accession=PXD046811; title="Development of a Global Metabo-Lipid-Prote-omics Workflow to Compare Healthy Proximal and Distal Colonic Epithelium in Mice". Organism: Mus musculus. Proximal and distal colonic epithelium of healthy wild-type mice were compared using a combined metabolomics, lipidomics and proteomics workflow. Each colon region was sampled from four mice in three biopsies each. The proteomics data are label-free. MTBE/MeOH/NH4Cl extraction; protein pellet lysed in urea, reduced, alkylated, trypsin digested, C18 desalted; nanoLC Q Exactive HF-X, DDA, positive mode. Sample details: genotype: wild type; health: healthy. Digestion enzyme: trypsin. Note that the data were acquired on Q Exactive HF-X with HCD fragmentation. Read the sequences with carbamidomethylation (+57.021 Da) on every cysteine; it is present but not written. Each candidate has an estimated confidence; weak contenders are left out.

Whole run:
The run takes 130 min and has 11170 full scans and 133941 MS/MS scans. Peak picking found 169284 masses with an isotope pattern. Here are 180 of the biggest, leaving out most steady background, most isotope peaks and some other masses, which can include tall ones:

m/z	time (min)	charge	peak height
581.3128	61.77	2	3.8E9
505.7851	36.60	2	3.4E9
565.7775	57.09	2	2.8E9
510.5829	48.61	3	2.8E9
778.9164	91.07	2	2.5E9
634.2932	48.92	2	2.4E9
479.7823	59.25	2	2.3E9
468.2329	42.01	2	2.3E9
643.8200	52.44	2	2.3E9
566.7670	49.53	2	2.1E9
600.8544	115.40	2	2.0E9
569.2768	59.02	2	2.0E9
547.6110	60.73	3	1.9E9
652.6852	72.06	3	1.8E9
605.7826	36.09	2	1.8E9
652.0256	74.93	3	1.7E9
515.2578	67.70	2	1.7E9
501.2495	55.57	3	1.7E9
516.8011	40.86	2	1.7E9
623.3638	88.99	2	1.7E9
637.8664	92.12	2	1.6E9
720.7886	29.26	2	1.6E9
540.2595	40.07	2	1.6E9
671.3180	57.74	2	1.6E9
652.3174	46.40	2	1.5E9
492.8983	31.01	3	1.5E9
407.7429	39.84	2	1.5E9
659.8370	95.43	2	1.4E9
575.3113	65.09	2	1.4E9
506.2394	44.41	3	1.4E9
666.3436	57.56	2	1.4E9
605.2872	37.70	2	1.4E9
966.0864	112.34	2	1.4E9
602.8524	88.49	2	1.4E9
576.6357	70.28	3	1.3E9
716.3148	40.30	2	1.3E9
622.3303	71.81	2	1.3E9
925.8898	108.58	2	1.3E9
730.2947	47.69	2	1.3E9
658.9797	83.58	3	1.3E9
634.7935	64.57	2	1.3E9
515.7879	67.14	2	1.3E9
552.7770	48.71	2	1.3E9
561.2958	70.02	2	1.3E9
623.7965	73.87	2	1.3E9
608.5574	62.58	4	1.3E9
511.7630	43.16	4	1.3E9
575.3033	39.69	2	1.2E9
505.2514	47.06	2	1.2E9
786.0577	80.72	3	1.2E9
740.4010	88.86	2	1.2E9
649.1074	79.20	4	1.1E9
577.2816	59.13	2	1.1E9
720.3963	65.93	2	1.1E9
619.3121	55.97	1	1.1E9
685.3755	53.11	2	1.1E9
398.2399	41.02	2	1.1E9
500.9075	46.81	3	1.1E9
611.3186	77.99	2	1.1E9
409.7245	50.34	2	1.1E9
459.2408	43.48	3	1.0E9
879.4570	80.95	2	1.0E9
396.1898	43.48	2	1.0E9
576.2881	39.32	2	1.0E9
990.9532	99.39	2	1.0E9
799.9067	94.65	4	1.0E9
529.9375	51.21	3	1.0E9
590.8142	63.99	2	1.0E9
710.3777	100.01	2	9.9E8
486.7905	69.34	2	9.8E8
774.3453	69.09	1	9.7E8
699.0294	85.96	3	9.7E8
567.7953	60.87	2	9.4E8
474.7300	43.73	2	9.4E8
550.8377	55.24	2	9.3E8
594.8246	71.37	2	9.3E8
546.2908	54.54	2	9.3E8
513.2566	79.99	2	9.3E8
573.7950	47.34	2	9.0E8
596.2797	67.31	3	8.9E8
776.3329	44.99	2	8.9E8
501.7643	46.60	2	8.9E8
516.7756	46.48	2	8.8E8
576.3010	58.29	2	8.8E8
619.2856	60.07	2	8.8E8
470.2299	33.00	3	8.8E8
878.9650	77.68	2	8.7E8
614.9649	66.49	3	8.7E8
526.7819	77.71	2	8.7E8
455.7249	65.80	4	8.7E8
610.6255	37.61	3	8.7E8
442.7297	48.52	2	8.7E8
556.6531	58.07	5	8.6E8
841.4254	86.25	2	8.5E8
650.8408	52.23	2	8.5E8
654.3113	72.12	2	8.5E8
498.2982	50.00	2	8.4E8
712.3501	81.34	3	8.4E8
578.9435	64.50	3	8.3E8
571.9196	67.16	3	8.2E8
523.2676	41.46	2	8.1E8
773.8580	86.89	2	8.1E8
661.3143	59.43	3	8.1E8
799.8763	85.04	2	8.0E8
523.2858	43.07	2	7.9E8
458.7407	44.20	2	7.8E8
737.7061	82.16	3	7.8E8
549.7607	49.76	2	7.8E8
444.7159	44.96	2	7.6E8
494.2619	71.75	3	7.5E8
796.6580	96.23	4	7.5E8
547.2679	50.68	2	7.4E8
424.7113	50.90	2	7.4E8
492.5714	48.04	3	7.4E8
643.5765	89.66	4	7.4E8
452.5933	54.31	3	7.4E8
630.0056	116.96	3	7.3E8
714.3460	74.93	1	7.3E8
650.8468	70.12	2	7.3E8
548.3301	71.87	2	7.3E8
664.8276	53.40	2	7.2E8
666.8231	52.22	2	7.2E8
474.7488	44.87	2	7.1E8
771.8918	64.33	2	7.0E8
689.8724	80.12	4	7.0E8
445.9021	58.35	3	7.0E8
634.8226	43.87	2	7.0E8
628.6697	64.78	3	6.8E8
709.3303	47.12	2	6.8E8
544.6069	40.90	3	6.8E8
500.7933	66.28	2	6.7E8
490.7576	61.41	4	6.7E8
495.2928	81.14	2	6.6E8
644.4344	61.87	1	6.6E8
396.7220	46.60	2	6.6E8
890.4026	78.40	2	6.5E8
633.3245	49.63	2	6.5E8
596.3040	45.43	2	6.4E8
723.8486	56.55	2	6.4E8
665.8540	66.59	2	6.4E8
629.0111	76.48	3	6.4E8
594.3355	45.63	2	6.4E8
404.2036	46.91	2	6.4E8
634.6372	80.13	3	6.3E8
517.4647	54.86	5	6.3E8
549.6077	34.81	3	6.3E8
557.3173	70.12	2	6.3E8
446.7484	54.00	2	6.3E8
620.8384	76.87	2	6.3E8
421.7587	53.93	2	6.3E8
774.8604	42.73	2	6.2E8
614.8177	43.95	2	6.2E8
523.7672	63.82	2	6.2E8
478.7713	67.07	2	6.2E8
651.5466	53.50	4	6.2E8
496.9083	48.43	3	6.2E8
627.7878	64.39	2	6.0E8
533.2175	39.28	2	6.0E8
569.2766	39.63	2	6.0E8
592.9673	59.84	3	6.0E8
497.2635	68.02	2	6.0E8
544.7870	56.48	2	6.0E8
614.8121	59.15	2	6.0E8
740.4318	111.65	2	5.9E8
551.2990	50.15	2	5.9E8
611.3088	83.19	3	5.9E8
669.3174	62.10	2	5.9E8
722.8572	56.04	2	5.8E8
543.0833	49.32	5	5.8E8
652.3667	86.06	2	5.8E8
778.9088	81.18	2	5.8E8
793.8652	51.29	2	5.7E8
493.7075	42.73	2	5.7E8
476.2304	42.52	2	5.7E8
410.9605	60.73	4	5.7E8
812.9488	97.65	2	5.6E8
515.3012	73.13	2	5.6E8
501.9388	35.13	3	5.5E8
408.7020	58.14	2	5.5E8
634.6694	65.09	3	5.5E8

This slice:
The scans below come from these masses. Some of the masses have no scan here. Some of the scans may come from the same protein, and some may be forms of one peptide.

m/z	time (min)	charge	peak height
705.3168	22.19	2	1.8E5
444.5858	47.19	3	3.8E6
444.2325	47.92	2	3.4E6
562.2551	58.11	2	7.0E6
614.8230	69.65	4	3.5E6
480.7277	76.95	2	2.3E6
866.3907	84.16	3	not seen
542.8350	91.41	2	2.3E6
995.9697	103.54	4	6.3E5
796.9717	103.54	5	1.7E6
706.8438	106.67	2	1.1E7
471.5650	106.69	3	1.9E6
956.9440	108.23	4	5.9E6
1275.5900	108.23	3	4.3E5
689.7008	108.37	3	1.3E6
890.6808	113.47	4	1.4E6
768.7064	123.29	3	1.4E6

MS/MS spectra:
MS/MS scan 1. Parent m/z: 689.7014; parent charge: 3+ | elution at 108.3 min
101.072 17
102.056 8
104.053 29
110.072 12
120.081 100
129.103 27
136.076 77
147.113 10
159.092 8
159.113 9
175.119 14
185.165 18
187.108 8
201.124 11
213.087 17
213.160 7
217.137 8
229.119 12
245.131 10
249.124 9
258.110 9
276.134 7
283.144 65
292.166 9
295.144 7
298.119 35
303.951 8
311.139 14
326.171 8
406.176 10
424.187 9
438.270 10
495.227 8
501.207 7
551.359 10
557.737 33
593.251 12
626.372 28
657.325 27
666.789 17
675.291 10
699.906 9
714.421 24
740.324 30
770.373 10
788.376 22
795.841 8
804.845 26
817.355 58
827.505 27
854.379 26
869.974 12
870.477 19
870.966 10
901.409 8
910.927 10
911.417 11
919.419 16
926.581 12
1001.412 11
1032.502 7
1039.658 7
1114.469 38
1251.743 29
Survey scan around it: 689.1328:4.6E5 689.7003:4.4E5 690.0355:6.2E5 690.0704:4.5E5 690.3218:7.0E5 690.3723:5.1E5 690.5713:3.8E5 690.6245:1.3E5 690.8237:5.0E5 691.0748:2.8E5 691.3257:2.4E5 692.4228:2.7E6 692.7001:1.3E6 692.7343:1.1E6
Sequence: YFQETFPDLVIYIYKK 0.99
Source protein: 2-5A-dependent ribonuclease (Rnasel, Q05921)
Peaks accounted for:
101.072 17 imm(Q)
102.056 8 imm(E)
104.053 29 ?
110.072 12 ?
120.081 100 imm(F)
129.103 27 y1-H2O
136.076 77 imm(Y)
147.113 10 y1
159.092 8 ?
159.113 9 ?
175.119 14 ?
185.165 18 ?
187.108 8 ?
201.124 11 ?
213.087 17 ?
213.160 7 ?
217.137 8 ?
229.119 12 ?
245.131 10 ?
249.124 9 ?
258.110 9 ?
276.134 7 ?
283.144 65 a2
292.166 9 ?
295.144 7 ?
298.119 35 ?
303.951 8 ?
311.139 14 b2
326.171 8 internal PDL
406.176 10 ?
424.187 9 ?
438.270 10 y3
495.227 8 ?
501.207 7 ?
551.359 10 y4
557.737 33 ?
593.251 12 ?
626.372 28 y10++
657.325 27 ?
666.789 17 ?
675.291 10 ?
699.906 9 y11++
714.421 24 y5
740.324 30 ?
770.373 10 ?
788.376 22 ?
795.841 8 ?
804.845 26 ?
817.355 58 ?
827.505 27 y6
854.379 26 ?
869.974 12 y14-H2O++
870.477 19 y14-H2O++ isotope
870.966 10 ?
901.409 8 ?
910.927 10 ?
911.417 11 ?
919.419 16 ?
926.581 12 y7
1001.412 11 ?
1032.502 7 ?
1039.658 7 y8
1114.469 38 ?
1251.743 29 y10

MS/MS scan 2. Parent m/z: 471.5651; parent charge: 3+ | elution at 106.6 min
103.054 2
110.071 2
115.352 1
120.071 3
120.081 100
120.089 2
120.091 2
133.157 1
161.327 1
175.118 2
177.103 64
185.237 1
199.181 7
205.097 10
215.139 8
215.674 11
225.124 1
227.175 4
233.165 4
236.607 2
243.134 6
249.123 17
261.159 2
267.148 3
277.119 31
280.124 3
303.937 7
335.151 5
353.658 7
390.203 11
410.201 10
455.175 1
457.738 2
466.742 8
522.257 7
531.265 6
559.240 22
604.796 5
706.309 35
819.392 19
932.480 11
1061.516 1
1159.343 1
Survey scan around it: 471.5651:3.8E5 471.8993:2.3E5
Sequence: GFFELLFSHCR 0.99
Source protein: UDP-glucuronosyltransferase 1A7 (Ugt1a7, Q6ZQM8)
Peaks accounted for:
103.054 2 ?
110.071 2 imm(H)
115.352 1 ?
120.071 3 ?
120.081 100 imm(F)
120.089 2 ?
120.091 2 ?
133.157 1 ?
161.327 1 ?
175.118 2 y1
177.103 64 a2
185.237 1 ?
199.181 7 internal LL-CO
205.097 10 b2
215.139 8 internal EL-CO
215.674 11 ?
225.124 1 internal EL-H2O
227.175 4 internal LL
233.165 4 internal LF-CO
236.607 2 y3++
243.134 6 internal EL
249.123 17 internal FE-CO
261.159 2 internal LF
267.148 3 ?
277.119 31 internal FE
280.124 3 y4++
303.937 7 ?
335.151 5 y2
353.658 7 y5++
390.203 11 internal FEL
410.201 10 y6++
455.175 1 ?
457.738 2 y7-H2O++
466.742 8 y7++
522.257 7 y8-H2O++
531.265 6 y8++
559.240 22 y4
604.796 5 y9++
706.309 35 y5
819.392 19 y6
932.480 11 y7
1061.516 1 y8
1159.343 1 ?

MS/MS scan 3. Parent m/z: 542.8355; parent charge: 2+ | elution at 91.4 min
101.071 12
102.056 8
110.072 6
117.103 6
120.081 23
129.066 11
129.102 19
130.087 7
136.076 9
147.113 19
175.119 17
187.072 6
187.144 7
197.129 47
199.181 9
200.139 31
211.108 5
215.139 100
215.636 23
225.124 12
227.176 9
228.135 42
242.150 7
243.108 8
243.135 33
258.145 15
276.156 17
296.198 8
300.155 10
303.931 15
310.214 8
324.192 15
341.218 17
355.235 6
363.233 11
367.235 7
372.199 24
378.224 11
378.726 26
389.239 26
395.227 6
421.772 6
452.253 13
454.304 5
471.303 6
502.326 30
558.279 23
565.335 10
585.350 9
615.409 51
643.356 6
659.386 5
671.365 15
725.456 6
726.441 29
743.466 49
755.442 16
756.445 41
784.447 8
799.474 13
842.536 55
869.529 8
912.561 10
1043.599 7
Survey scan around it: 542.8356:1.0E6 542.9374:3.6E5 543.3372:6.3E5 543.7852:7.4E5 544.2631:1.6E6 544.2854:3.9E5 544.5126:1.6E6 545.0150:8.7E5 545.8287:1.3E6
Sequence: EIVQLLLEK 0.99
Source protein: 2-5A-dependent ribonuclease (Rnasel, Q05921)
Peaks accounted for:
101.071 12 imm(Q)
102.056 8 a1
110.072 6 ?
117.103 6 ?
120.081 23 ?
129.066 11 ?
129.102 19 y1-H2O
130.087 7 y1-NH3
136.076 9 ?
147.113 19 y1
175.119 17 ?
187.072 6 ?
187.144 7 ?
197.129 47 ?
199.181 9 internal LL-CO
200.139 31 internal VQ-CO
211.108 5 ?
215.139 100 a2
215.636 23 ?
225.124 12 b2-H2O
227.176 9 internal LL
228.135 42 internal VQ
242.150 7 internal QL
243.108 8 ?
243.135 33 b2
258.145 15 y2-H2O
276.156 17 y2
296.198 8 ?
300.155 10 ?
303.931 15 ?
310.214 8 ?
324.192 15 b3-H2O
341.218 17 internal IVQ
355.235 6 internal QLL
363.233 11 y6-H2O++
367.235 7 ?
372.199 24 ?
378.224 11 ?
378.726 26 ?
389.239 26 y3
395.227 6 ?
421.772 6 y7++
452.253 13 b4-H2O
454.304 5 internal IVQL
471.303 6 ?
502.326 30 y4
558.279 23 ?
565.335 10 b5-H2O
585.350 9 ?
615.409 51 y5
643.356 6 ?
659.386 5 ?
671.365 15 ?
725.456 6 y6-H2O
726.441 29 y6-NH3
743.466 49 y6
755.442 16 ?
756.445 41 ?
784.447 8 ?
799.474 13 ?
842.536 55 y7
869.529 8 ?
912.561 10 ?
1043.599 7 ?

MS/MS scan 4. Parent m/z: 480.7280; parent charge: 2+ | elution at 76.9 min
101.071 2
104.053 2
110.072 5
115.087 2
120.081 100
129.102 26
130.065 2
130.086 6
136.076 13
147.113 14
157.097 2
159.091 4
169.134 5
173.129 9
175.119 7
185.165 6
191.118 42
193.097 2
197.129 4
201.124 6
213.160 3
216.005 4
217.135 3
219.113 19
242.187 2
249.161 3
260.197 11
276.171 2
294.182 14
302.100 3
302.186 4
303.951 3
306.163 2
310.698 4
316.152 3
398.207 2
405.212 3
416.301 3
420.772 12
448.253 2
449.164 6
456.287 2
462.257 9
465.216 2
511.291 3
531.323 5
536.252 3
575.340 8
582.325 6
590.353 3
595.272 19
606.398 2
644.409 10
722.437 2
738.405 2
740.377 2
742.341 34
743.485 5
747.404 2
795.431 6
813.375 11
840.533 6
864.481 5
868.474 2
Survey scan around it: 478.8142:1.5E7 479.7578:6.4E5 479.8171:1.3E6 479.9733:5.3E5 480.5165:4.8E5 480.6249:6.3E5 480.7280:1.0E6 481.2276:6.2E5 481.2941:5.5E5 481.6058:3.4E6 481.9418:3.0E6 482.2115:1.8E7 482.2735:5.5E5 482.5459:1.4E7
Sequence: FADTMTFK 0.90
Source protein: a variant or close relative of UDP-glucuronosyltransferase 1A7 (Ugt1a7, Q6ZQM8)
Peaks accounted for:
101.071 2 ?
104.053 2 imm(M)
110.072 5 ?
115.087 2 ?
120.081 100 imm(F)
129.102 26 y1-H2O
130.065 2 ?
130.086 6 y1-NH3
136.076 13 ?
147.113 14 y1
157.097 2 ?
159.091 4 ?
169.134 5 ?
173.129 9 ?
175.119 7 ?
185.165 6 ?
191.118 42 a2
193.097 2 ?
197.129 4 ?
201.124 6 ?
213.160 3 ?
216.005 4 ?
217.135 3 ?
219.113 19 b2
242.187 2 ?
249.161 3 ?
260.197 11 ?
276.171 2 y2-H2O
294.182 14 y2
302.100 3 ?
302.186 4 ?
303.951 3 ?
306.163 2 ?
310.698 4 ?
316.152 3 ?
398.207 2 ?
405.212 3 ?
416.301 3 ?
420.772 12 ?
448.253 2 ?
449.164 6 ?
456.287 2 ?
462.257 9 ?
465.216 2 ?
511.291 3 ?
531.323 5 ?
536.252 3 ?
575.340 8 ?
582.325 6 ?
590.353 3 ?
595.272 19 ?
606.398 2 ?
644.409 10 ?
722.437 2 ?
738.405 2 ?
740.377 2 ?
742.341 34 y6
743.485 5 ?
747.404 2 ?
795.431 6 ?
813.375 11 y7
840.533 6 ?
864.481 5 ?
868.474 2 ?
Likely also present: KKFPFGYISDLK, 3+, precursor 481.61. Ions: 260.20 (y2); 462.26 (y4); 575.34 (y5); 738.41 (y6); 795.43 (y7); 868.47 (b7)

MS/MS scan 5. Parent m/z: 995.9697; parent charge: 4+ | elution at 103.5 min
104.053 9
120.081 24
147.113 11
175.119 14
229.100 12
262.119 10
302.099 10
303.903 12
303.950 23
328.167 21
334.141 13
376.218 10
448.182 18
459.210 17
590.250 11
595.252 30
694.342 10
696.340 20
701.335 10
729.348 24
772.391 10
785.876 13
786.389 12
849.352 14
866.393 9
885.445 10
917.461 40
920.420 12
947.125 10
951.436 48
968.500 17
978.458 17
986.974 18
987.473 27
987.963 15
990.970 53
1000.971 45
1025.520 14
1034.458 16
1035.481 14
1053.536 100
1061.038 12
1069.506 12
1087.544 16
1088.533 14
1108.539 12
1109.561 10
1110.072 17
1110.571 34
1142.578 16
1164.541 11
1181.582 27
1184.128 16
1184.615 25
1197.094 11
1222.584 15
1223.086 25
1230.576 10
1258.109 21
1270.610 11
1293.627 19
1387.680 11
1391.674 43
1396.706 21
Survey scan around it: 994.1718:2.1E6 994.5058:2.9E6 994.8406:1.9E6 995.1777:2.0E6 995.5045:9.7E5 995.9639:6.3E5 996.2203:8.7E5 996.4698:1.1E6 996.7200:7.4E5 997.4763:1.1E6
Sequence: AFITHSGSHGIYEGICNGVPMVMMPLFGDQMDNAKR 0.90
Source protein: UDP-glucuronosyltransferase 1A7 (Ugt1a7, Q6ZQM8) (or a close relative)
Peaks accounted for:
104.053 9 imm(M)
120.081 24 imm(F)
147.113 11 ?
175.119 14 y1
229.100 12 ?
262.119 10 ?
302.099 10 ?
303.903 12 ?
303.950 23 ?
328.167 21 internal VPM
334.141 13 ?
376.218 10 ?
448.182 18 internal FGDQ
459.210 17 internal PMVM
590.250 11 internal PMVMM
595.252 30 ?
694.342 10 ?
696.340 20 y12++
701.335 10 ?
729.348 24 b14++
772.391 10 ?
785.876 13 b15++
786.389 12 ?
849.352 14 ?
866.393 9 ?
885.445 10 ?
917.461 40 ?
920.420 12 b9-H2O
947.125 10 ?
951.436 48 b18++
968.500 17 ?
978.458 17 ?
986.974 18 ?
987.473 27 ?
987.963 15 ?
990.970 53 y17++
1000.971 45 b19++
1025.520 14 ?
1034.458 16 y9
1035.481 14 ?
1053.536 100 ?
1061.038 12 ?
1069.506 12 ?
1087.544 16 ?
1088.533 14 ?
1108.539 12 b11
1109.561 10 ?
1110.072 17 ?
1110.571 34 ?
1142.578 16 ?
1164.541 11 b22++
1181.582 27 ?
1184.128 16 ?
1184.615 25 ?
1197.094 11 ?
1222.584 15 ?
1223.086 25 ?
1230.576 10 ?
1258.109 21 ?
1270.610 11 ?
1293.627 19 ?
1387.680 11 ?
1391.674 43 y12
1396.706 21 ?

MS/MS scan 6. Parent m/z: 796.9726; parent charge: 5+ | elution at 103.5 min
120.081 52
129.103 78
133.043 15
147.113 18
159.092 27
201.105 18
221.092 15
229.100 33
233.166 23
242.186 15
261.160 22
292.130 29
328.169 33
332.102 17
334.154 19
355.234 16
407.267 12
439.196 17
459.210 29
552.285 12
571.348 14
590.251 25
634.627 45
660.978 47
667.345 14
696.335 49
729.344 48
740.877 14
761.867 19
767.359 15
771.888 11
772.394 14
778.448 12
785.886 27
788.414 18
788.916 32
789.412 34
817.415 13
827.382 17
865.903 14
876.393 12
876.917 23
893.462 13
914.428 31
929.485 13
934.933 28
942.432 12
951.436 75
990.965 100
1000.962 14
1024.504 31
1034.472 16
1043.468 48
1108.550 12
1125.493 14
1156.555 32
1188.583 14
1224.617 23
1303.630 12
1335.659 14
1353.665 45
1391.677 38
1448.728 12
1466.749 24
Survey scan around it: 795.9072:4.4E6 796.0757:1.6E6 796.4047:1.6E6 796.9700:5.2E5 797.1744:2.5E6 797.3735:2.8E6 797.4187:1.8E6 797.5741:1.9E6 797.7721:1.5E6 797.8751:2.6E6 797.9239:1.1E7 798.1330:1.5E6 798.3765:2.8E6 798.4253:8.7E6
Same neutral mass as scan 5, at another charge and at about the same time. The peaks in common include that scan's b14++, b15++, b18++, b19++, y9, y12, y12++ and y17++.
Sequence: AFITHSGSHGIYEGICNGVPMVMMPLFGDQMDNAKR 0.90
Source protein: UDP-glucuronosyltransferase 1A7 (Ugt1a7, Q6ZQM8) (or a close relative)
Peaks accounted for:
120.081 52 imm(F)
129.103 78 ?
133.043 15 imm(C(cam))
147.113 18 ?
159.092 27 ?
201.105 18 b2-H2O
221.092 15 ?
229.100 33 internal PM
233.166 23 internal FI-CO
242.186 15 ?
261.160 22 internal FI
292.130 29 ?
328.169 33 internal VPM
332.102 17 internal CNG
334.154 19 ?
355.234 16 ?
407.267 12 ?
439.196 17 ?
459.210 29 internal PMVM
552.285 12 ?
571.348 14 ?
590.251 25 internal PMVMM
634.627 45 b18+++
660.978 47 y17+++
667.345 14 ?
696.335 49 y12++
729.344 48 b14++
740.877 14 ?
761.867 19 y13++
767.359 15 ?
771.888 11 ?
772.394 14 ?
778.448 12 ?
785.886 27 b15++
788.414 18 ?
788.916 32 ?
789.412 34 ?
817.415 13 ?
827.382 17 y14++
865.903 14 b16++
876.393 12 ?
876.917 23 y15++
893.462 13 ?
914.428 31 ?
929.485 13 ?
934.933 28 ?
942.432 12 y16++
951.436 75 b18++
990.965 100 y17++
1000.962 14 b19++
1024.504 31 ?
1034.472 16 y9
1043.468 48 ?
1108.550 12 b11
1125.493 14 ?
1156.555 32 ?
1188.583 14 ?
1224.617 23 ?
1303.630 12 ?
1335.659 14 ?
1353.665 45 ?
1391.677 38 y12
1448.728 12 ?
1466.749 24 ?
Likely also present: GYAFIEFASFEDAK, 2+, precursor 797.87. Ions: 147.11 (y1); 221.09 (b2); 292.13 (b3); 439.20 (b4); 552.29 (b5); 767.36 (y7); 914.43 (y8); 1043.47 (y9); 1156.56 (y10); 1303.63 (y11)

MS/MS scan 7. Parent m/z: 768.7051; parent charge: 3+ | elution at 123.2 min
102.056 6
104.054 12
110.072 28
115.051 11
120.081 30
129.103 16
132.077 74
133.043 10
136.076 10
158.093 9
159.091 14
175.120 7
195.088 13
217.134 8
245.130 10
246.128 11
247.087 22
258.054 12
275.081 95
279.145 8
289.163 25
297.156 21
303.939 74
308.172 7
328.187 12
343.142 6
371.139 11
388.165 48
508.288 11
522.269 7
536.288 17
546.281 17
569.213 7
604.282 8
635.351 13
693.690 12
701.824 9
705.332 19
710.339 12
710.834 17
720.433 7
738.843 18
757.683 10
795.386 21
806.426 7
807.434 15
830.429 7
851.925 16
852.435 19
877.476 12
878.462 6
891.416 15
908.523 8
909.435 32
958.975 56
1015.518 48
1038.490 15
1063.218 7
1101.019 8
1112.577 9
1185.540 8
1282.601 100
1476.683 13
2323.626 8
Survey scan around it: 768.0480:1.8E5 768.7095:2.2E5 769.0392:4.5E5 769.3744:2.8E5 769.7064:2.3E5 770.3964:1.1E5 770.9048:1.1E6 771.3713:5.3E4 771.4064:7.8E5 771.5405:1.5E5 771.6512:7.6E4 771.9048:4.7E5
Sequence: NCLVDLLGHPFFWTWENR 0.99
Source protein: 2-5A-dependent ribonuclease (Rnasel, Q05921)
Peaks accounted for:
102.056 6 imm(E)
104.054 12 ?
110.072 28 imm(H)
115.051 11 ?
120.081 30 imm(F)
129.103 16 ?
132.077 74 ?
133.043 10 imm(C(cam))
136.076 10 ?
158.093 9 y1-NH3
159.091 14 imm(W)
175.120 7 y1
195.088 13 internal GH
217.134 8 internal PF-CO
245.130 10 internal PF
246.128 11 ?
247.087 22 a2
258.054 12 b2-NH3
275.081 95 b2
279.145 8 ?
289.163 25 y2
297.156 21 ?
303.939 74 ?
308.172 7 internal LGH
328.187 12 internal LVD
343.142 6 ?
371.139 11 b3-NH3
388.165 48 b3
508.288 11 ?
522.269 7 ?
536.288 17 ?
546.281 17 ?
569.213 7 ?
604.282 8 y4
635.351 13 ?
693.690 12 ?
701.824 9 y10-NH3++
705.332 19 y5
710.339 12 y10++
710.834 17 ?
720.433 7 ?
738.843 18 y11++
757.683 10 ?
795.386 21 y12++
806.426 7 ?
807.434 15 ?
830.429 7 ?
851.925 16 y13++
852.435 19 ?
877.476 12 ?
878.462 6 ?
891.416 15 y6
908.523 8 ?
909.435 32 y14++
958.975 56 y15++
1015.518 48 y16++
1038.490 15 y7
1063.218 7 ?
1101.019 8 ?
1112.577 9 ?
1185.540 8 y8
1282.601 100 y9
1476.683 13 y11
2323.626 8 ?

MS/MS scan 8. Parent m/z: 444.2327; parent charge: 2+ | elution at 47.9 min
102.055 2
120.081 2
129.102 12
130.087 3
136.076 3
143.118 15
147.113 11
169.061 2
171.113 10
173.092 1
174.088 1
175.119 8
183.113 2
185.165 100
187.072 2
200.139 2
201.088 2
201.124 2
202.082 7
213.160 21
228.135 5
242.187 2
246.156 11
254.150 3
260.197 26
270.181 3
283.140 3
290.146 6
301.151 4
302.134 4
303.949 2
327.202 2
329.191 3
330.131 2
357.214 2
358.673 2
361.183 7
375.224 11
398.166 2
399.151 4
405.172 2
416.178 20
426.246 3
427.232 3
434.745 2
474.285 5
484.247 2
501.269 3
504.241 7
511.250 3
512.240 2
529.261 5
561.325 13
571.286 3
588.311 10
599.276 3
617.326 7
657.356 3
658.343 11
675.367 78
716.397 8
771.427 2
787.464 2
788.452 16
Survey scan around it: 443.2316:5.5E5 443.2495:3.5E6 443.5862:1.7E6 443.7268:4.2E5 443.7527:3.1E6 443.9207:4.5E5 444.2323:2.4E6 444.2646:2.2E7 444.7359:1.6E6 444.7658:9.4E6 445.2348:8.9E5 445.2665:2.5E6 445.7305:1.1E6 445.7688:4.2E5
Sequence: EGINIDAR 0.90
Source protein: 2-5A-dependent ribonuclease (Rnasel, Q05921)
Peaks accounted for:
102.055 2 a1
120.081 2 ?
129.102 12 ?
130.087 3 ?
136.076 3 ?
143.118 15 ?
147.113 11 ?
169.061 2 b2-H2O
171.113 10 ?
173.092 1 ?
174.088 1 ?
175.119 8 y1
183.113 2 ?
185.165 100 ?
187.072 2 b2
200.139 2 ?
201.088 2 ?
201.124 2 ?
202.082 7 ?
213.160 21 ?
228.135 5 ?
242.187 2 ?
246.156 11 y2
254.150 3 ?
260.197 26 ?
270.181 3 ?
283.140 3 ?
290.146 6 ?
301.151 4 ?
302.134 4 ?
303.949 2 ?
327.202 2 ?
329.191 3 ?
330.131 2 ?
357.214 2 ?
358.673 2 ?
361.183 7 y3
375.224 11 ?
398.166 2 ?
399.151 4 ?
405.172 2 ?
416.178 20 ?
426.246 3 ?
427.232 3 ?
434.745 2 ?
474.285 5 ?
484.247 2 ?
501.269 3 ?
504.241 7 ?
511.250 3 ?
512.240 2 ?
529.261 5 ?
561.325 13 ?
571.286 3 y5-NH3
588.311 10 y5
599.276 3 ?
617.326 7 ?
657.356 3 ?
658.343 11 ?
675.367 78 ?
716.397 8 ?
771.427 2 ?
787.464 2 ?
788.452 16 ?
Likely also present: VINSVDIK, 2+, precursor 444.26. Ions: 147.11 (y1); 213.16 (b2); 260.20 (y2); 327.20 (b3); 375.22 (y3); 561.33 (y5); 675.37 (y6); 788.45 (y7)

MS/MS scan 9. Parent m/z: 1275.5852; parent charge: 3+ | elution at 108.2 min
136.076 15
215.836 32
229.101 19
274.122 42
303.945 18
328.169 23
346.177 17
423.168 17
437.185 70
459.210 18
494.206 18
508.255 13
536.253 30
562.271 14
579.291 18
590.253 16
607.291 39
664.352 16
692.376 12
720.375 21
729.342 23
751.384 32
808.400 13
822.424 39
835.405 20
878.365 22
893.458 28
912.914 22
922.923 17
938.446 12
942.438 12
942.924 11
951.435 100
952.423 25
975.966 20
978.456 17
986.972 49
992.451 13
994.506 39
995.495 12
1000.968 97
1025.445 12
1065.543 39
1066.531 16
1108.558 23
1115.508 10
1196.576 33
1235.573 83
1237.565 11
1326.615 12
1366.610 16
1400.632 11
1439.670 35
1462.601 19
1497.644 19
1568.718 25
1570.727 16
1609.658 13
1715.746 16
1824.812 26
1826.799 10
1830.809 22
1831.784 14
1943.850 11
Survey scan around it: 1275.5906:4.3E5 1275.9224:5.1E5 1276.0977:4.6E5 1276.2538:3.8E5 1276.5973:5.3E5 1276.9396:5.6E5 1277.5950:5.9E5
Against scan 6, the neutral mass is about 156.09 Da lighter. Recurring here: that scan's b11, b14++, b18++ and b19++. Shifted by that mass, divided by the ion's charge: that scan's y9 to 878.37 (y8 here), y12 to 1235.57 (y11 here), y17++ to 912.91 (y16++ here).
Sequence: AFITHSGSHGIYEGICNGVPMVMMPLFGDQMDNAK 0.90
Source protein: UDP-glucuronosyltransferase 1A7 (Ugt1a7, Q6ZQM8) (or a close relative)
Peaks accounted for:
136.076 15 imm(Y)
215.836 32 ?
229.101 19 ?
274.122 42 ?
303.945 18 ?
328.169 23 internal VPM
346.177 17 ?
423.168 17 ?
437.185 70 ?
459.210 18 internal PMVM
494.206 18 ?
508.255 13 ?
536.253 30 ?
562.271 14 ?
579.291 18 ?
590.253 16 internal PMVMM
607.291 39 ?
664.352 16 ?
692.376 12 ?
720.375 21 ?
729.342 23 b14++
751.384 32 ?
808.400 13 ?
822.424 39 ?
835.405 20 ?
878.365 22 y8
893.458 28 ?
912.914 22 y16++
922.923 17 b17++
938.446 12 b9
942.438 12 b18-H2O++
942.924 11 b18-NH3++
951.435 100 b18++
952.423 25 ?
975.966 20 ?
978.456 17 ?
986.972 49 ?
992.451 13 b19-NH3++
994.506 39 ?
995.495 12 ?
1000.968 97 b19++
1025.445 12 y9
1065.543 39 ?
1066.531 16 ?
1108.558 23 b11
1115.508 10 ?
1196.576 33 ?
1235.573 83 y11
1237.565 11 ?
1326.615 12 ?
1366.610 16 y12
1400.632 11 ?
1439.670 35 b14-H2O
1462.601 19 ?
1497.644 19 y13
1568.718 25 ?
1570.727 16 ?
1609.658 13 ?
1715.746 16 ?
1824.812 26 y16
1826.799 10 ?
1830.809 22 b34-H2O++
1831.784 14 ?
1943.850 11 ?
Likely also present: LCYVALDFEQEMATAASSSSLEK, 2+, precursor 1275.60. Ions: 274.12 (b2); 437.19 (b3); 536.25 (b4); 607.29 (b5); 720.38 (b6); 808.40 (y8); 835.41 (b7); 1568.72 (y15)

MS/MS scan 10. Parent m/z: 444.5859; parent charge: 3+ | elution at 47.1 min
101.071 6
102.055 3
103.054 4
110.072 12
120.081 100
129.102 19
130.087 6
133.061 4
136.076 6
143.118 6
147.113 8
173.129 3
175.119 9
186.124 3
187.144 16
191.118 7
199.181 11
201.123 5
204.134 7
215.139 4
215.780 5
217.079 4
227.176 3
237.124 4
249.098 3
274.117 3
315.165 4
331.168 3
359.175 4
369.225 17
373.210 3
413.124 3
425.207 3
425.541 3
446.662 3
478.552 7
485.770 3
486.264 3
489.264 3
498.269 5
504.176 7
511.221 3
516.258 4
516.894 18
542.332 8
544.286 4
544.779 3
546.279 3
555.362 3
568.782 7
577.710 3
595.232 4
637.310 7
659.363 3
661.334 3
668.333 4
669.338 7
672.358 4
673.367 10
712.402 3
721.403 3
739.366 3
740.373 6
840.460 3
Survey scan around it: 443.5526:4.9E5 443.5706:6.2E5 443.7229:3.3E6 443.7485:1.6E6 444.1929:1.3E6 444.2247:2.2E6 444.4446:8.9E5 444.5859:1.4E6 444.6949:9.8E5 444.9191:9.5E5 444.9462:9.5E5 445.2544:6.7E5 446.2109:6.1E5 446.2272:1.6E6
Sequence: LLQHQTLEPPR 0.99
Source protein: 2-5A-dependent ribonuclease (Rnasel, Q05921)
Peaks accounted for:
101.071 6 imm(Q)
102.055 3 imm(E)
103.054 4 ?
110.072 12 imm(H)
120.081 100 ?
129.102 19 ?
130.087 6 ?
133.061 4 ?
136.076 6 ?
143.118 6 ?
147.113 8 ?
173.129 3 ?
175.119 9 y1
186.124 3 ?
187.144 16 ?
191.118 7 ?
199.181 11 a2
201.123 5 ?
204.134 7 ?
215.139 4 ?
215.780 5 ?
217.079 4 ?
227.176 3 b2
237.124 4 ?
249.098 3 ?
274.117 3 ?
315.165 4 ?
331.168 3 ?
359.175 4 ?
369.225 17 y3
373.210 3 ?
413.124 3 ?
425.207 3 ?
425.541 3 ?
446.662 3 ?
478.552 7 ?
485.770 3 ?
486.264 3 ?
489.264 3 y8++
498.269 5 y4
504.176 7 ?
511.221 3 ?
516.258 4 ?
516.894 18 ?
542.332 8 ?
544.286 4 y9-H2O++
544.779 3 y9-NH3++
546.279 3 ?
555.362 3 ?
568.782 7 ?
577.710 3 ?
595.232 4 ?
637.310 7 ?
659.363 3 ?
661.334 3 ?
668.333 4 ?
669.338 7 ?
672.358 4 ?
673.367 10 ?
712.402 3 y6
721.403 3 b6
739.366 3 ?
740.373 6 ?
840.460 3 y7

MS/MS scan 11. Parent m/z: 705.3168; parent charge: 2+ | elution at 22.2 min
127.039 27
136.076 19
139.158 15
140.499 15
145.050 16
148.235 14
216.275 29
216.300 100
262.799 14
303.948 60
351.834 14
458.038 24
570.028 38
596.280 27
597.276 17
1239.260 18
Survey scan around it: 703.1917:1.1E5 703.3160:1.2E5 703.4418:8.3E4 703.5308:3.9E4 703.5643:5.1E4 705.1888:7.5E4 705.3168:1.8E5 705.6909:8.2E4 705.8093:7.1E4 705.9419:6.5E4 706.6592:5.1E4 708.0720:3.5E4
Sequence: KMDPPDEVCYR 0.50
Source protein: DENN domain containing 4A (Dennd4a, E9Q8V6), if the peptide is right
Peaks accounted for:
127.039 27 ?
136.076 19 imm(Y)
139.158 15 ?
140.499 15 ?
145.050 16 ?
148.235 14 ?
216.275 29 ?
216.300 100 ?
262.799 14 ?
303.948 60 ?
351.834 14 ?
458.038 24 ?
570.028 38 ?
596.280 27 ?
597.276 17 y4
1239.260 18 ?

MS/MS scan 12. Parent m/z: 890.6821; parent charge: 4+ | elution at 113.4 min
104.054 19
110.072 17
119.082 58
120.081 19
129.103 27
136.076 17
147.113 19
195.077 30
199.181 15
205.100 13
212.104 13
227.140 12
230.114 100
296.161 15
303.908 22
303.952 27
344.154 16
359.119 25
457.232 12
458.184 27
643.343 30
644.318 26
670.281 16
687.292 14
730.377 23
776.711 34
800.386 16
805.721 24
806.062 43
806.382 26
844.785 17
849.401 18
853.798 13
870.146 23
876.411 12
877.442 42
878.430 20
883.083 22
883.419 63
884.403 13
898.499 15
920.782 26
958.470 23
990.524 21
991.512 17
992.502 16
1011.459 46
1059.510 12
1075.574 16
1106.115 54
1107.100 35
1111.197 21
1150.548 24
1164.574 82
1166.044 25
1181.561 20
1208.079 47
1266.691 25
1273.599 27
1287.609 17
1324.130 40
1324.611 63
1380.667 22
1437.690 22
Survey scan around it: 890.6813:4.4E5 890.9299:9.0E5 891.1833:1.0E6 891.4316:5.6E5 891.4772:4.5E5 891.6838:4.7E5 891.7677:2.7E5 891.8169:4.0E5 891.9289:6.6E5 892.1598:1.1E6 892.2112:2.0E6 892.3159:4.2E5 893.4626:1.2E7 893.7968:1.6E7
Sequence: TQNDEVLLTMSPDEETKDLIHCLFSPGENVK 0.99
Source protein: 2-5A-dependent ribonuclease (Rnasel, Q05921)
Peaks accounted for:
104.054 19 imm(M)
110.072 17 imm(H)
119.082 58 ?
120.081 19 imm(F)
129.103 27 y1-H2O
136.076 17 ?
147.113 19 y1
195.077 30 ?
199.181 15 ?
205.100 13 ?
212.104 13 b2-H2O
227.140 12 ?
230.114 100 b2
296.161 15 ?
303.908 22 ?
303.952 27 ?
344.154 16 b3
359.119 25 internal NDE
457.232 12 internal DEVL
458.184 27 ?
643.343 30 y6
644.318 26 y11++
670.281 16 ?
687.292 14 b6
730.377 23 y7
776.711 34 y20+++
800.386 16 b7
805.721 24 y21+++
806.062 43 y21+++ isotope
806.382 26 y14-NH3++
844.785 17 ?
849.401 18 y22+++
853.798 13 ?
870.146 23 ?
876.411 12 ?
877.442 42 y8
878.430 20 ?
883.083 22 y23+++
883.419 63 y23+++ isotope
884.403 13 ?
898.499 15 ?
920.782 26 y24+++
958.470 23 y25+++
990.524 21 y9
991.512 17 y26+++
992.502 16 ?
1011.459 46 ?
1059.510 12 ?
1075.574 16 ?
1106.115 54 ?
1107.100 35 ?
1111.197 21 ?
1150.548 24 y10
1164.574 82 y20++
1166.044 25 ?
1181.561 20 ?
1208.079 47 y21++
1266.691 25 ?
1273.599 27 y22++
1287.609 17 y11
1324.130 40 y23++
1324.611 63 ?
1380.667 22 y24++
1437.690 22 ?

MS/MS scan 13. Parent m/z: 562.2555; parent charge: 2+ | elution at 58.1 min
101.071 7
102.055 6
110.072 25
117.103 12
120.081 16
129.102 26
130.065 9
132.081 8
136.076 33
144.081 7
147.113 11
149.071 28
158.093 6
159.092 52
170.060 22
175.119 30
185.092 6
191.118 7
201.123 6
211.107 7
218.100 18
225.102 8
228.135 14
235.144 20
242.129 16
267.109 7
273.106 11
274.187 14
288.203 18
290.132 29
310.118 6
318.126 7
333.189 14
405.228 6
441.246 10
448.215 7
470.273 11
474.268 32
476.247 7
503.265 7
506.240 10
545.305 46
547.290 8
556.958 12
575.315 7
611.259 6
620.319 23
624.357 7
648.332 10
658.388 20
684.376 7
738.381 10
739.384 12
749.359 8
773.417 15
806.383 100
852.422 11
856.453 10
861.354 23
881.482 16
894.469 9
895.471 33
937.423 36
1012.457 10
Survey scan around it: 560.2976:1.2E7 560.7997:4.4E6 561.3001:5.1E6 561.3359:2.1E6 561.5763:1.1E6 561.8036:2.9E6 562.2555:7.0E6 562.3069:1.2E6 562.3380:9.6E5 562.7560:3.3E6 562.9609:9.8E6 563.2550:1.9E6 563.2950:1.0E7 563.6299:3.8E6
Sequence: WMGESQMVR 0.99
Source protein: 2-5A-dependent ribonuclease (Rnasel, Q05921)
Peaks accounted for:
101.071 7 imm(Q)
102.055 6 imm(E)
110.072 25 ?
117.103 12 ?
120.081 16 ?
129.102 26 ?
130.065 9 ?
132.081 8 ?
136.076 33 ?
144.081 7 ?
147.113 11 ?
149.071 28 ?
158.093 6 y1-NH3
159.092 52 imm(W)
170.060 22 ?
175.119 30 y1
185.092 6 ?
191.118 7 ?
201.123 6 ?
211.107 7 ?
218.100 18 ?
225.102 8 ?
228.135 14 ?
235.144 20 ?
242.129 16 ?
267.109 7 ?
273.106 11 ?
274.187 14 y2
288.203 18 ?
290.132 29 a2
310.118 6 ?
318.126 7 b2
333.189 14 ?
405.228 6 y3
441.246 10 ?
448.215 7 ?
470.273 11 ?
474.268 32 ?
476.247 7 ?
503.265 7 ?
506.240 10 ?
545.305 46 ?
547.290 8 ?
556.958 12 ?
575.315 7 ?
611.259 6 ?
620.319 23 y5
624.357 7 ?
648.332 10 ?
658.388 20 ?
684.376 7 ?
738.381 10 ?
739.384 12 ?
749.359 8 y6
773.417 15 ?
806.383 100 y7
852.422 11 ?
856.453 10 ?
861.354 23 ?
881.482 16 ?
894.469 9 ?
895.471 33 ?
937.423 36 y8
1012.457 10 ?

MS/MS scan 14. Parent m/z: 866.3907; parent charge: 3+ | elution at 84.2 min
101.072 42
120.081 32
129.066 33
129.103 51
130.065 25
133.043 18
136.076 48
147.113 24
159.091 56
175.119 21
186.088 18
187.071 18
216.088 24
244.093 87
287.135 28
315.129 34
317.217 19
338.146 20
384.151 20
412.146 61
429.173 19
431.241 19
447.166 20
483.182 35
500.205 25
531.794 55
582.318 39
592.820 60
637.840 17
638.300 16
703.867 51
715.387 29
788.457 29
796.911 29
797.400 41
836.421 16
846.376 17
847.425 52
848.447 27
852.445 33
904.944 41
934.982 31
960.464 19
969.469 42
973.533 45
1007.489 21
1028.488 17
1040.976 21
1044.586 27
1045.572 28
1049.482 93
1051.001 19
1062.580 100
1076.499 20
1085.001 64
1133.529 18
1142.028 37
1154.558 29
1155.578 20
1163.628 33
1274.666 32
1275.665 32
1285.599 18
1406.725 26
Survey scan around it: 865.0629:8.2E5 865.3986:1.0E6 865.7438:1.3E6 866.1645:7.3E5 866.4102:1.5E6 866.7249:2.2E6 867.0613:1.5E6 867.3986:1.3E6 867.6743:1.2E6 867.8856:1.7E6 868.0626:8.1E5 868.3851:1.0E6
Sequence: GADANACEDTWGWTPLHNAVQAGR 0.99
Source protein: 2-5A-dependent ribonuclease (Rnasel, Q05921)
Peaks accounted for:
101.072 42 a2
120.081 32 ?
129.066 33 b2
129.103 51 ?
130.065 25 ?
133.043 18 imm(C(cam))
136.076 48 ?
147.113 24 ?
159.091 56 imm(W)
175.119 21 y1
186.088 18 internal AN
187.071 18 internal AD
216.088 24 ?
244.093 87 b3
287.135 28 a4
315.129 34 b4
317.217 19 ?
338.146 20 ?
384.151 20 ?
412.146 61 b5-NH3
429.173 19 b5
431.241 19 y4
447.166 20 ?
483.182 35 b6-NH3
500.205 25 b6
531.794 55 y10++
582.318 39 y11++
592.820 60 ?
637.840 17 ?
638.300 16 ?
703.867 51 y13++
715.387 29 y7
788.457 29 ?
796.911 29 y14++
797.400 41 ?
836.421 16 ?
846.376 17 ?
847.425 52 y15++
848.447 27 ?
852.445 33 y8
904.944 41 y16++
934.982 31 ?
960.464 19 y17-H2O++
969.469 42 y17++
973.533 45 ?
1007.489 21 ?
1028.488 17 ?
1040.976 21 y18-NH3++
1044.586 27 ?
1045.572 28 ?
1049.482 93 y18++
1051.001 19 ?
1062.580 100 y10
1076.499 20 y19-NH3++
1085.001 64 y19++
1133.529 18 ?
1142.028 37 y20++
1154.558 29 ?
1155.578 20 ?
1163.628 33 y11
1274.666 32 ?
1275.665 32 ?
1285.599 18 ?
1406.725 26 y13

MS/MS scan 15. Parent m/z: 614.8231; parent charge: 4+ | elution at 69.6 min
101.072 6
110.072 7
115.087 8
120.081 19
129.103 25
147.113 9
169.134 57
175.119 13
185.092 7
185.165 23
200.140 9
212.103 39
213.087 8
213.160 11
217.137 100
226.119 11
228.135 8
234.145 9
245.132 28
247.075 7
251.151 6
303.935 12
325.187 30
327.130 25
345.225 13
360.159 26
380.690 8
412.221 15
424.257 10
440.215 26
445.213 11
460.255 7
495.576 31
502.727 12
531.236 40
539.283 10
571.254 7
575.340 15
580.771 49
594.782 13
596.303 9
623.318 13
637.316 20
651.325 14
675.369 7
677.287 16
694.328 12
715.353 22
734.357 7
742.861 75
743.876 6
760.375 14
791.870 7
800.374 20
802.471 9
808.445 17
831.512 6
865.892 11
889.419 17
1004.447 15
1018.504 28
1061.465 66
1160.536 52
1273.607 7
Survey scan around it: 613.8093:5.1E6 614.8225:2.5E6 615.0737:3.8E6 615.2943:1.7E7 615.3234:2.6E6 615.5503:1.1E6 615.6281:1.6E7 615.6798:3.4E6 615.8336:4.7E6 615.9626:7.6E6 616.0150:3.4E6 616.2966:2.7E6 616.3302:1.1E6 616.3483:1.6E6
Sequence: LHLHGYSHQDLQPQNILIDSK 0.90
Source protein: 2-5A-dependent ribonuclease (Rnasel, Q05921)
Peaks accounted for:
101.072 6 imm(Q)
110.072 7 imm(H)
115.087 8 ?
120.081 19 ?
129.103 25 y1-H2O
147.113 9 y1
169.134 57 ?
175.119 13 ?
185.092 7 ?
185.165 23 ?
200.140 9 ?
212.103 39 ?
213.087 8 ?
213.160 11 ?
217.137 100 ?
226.119 11 ?
228.135 8 ?
234.145 9 y2
245.132 28 ?
247.075 7 ?
251.151 6 b2
303.935 12 ?
325.187 30 ?
327.130 25 ?
345.225 13 ?
360.159 26 ?
380.690 8 ?
412.221 15 ?
424.257 10 ?
440.215 26 ?
445.213 11 ?
460.255 7 ?
495.576 31 ?
502.727 12 ?
531.236 40 ?
539.283 10 ?
571.254 7 ?
575.340 15 y5
580.771 49 ?
594.782 13 b10++
596.303 9 ?
623.318 13 ?
637.316 20 ?
651.325 14 b11++
675.369 7 ?
677.287 16 ?
694.328 12 ?
715.353 22 b12++
734.357 7 ?
742.861 75 ?
743.876 6 ?
760.375 14 ?
791.870 7 ?
800.374 20 ?
802.471 9 y7
808.445 17 ?
831.512 6 ?
865.892 11 ?
889.419 17 ?
1004.447 15 ?
1018.504 28 ?
1061.465 66 ?
1160.536 52 ?
1273.607 7 ?

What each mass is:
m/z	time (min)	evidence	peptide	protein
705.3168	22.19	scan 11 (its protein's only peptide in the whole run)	KMDPPDEVCYR (uncertain)	Dennd4a, if the peptide is right (rests on one peptide)
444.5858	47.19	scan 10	LLQHQTLEPPR	Rnasel
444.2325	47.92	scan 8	EGINIDAR	Rnasel
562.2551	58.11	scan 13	WMGESQMVR	Rnasel
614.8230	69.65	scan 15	LHLHGYSHQDLQPQNILIDSK	Rnasel
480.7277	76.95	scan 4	FADTMTFK	a variant or close relative of Ugt1a7
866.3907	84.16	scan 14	GADANACEDTWGWTPLHNAVQAGR	Rnasel
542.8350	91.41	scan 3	EIVQLLLEK	Rnasel
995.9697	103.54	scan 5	AFITHSGSHGIYEGICNGVPMVMMPLFGDQMDNAKR	Ugt1a7 (or a close relative)
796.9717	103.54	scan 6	AFITHSGSHGIYEGICNGVPMVMMPLFGDQMDNAKR	Ugt1a7 (or a close relative)
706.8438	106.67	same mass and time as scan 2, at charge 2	GFFELLFSHCR	Ugt1a7
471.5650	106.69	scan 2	GFFELLFSHCR	Ugt1a7
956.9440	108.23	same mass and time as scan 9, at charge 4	AFITHSGSHGIYEGICNGVPMVMMPLFGDQMDNAK	Ugt1a7 (or a close relative)
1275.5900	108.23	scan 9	AFITHSGSHGIYEGICNGVPMVMMPLFGDQMDNAK	Ugt1a7 (or a close relative)
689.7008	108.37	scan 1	YFQETFPDLVIYIYKK	Rnasel
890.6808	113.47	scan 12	TQNDEVLLTMSPDEETKDLIHCLFSPGENVK	Rnasel
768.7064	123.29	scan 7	NCLVDLLGHPFFWTWENR	Rnasel

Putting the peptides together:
- Scans 1, 3, 7, 8, 10, 12, 13, 14 and 15: 9 peptides of 2-5A-dependent ribonuclease (Rnasel, Q05921). These scans cover residues 48-71, 262-269, 287-295, 474-494, 508-516, 542-590, 615-625 and 690-705 of its 735 residues.
- Scans 2, 4, 5, 6 and 9: 4 peptides of UDP-glucuronosyltransferase 1A7 (Ugt1a7, Q6ZQM8) or of its close relatives.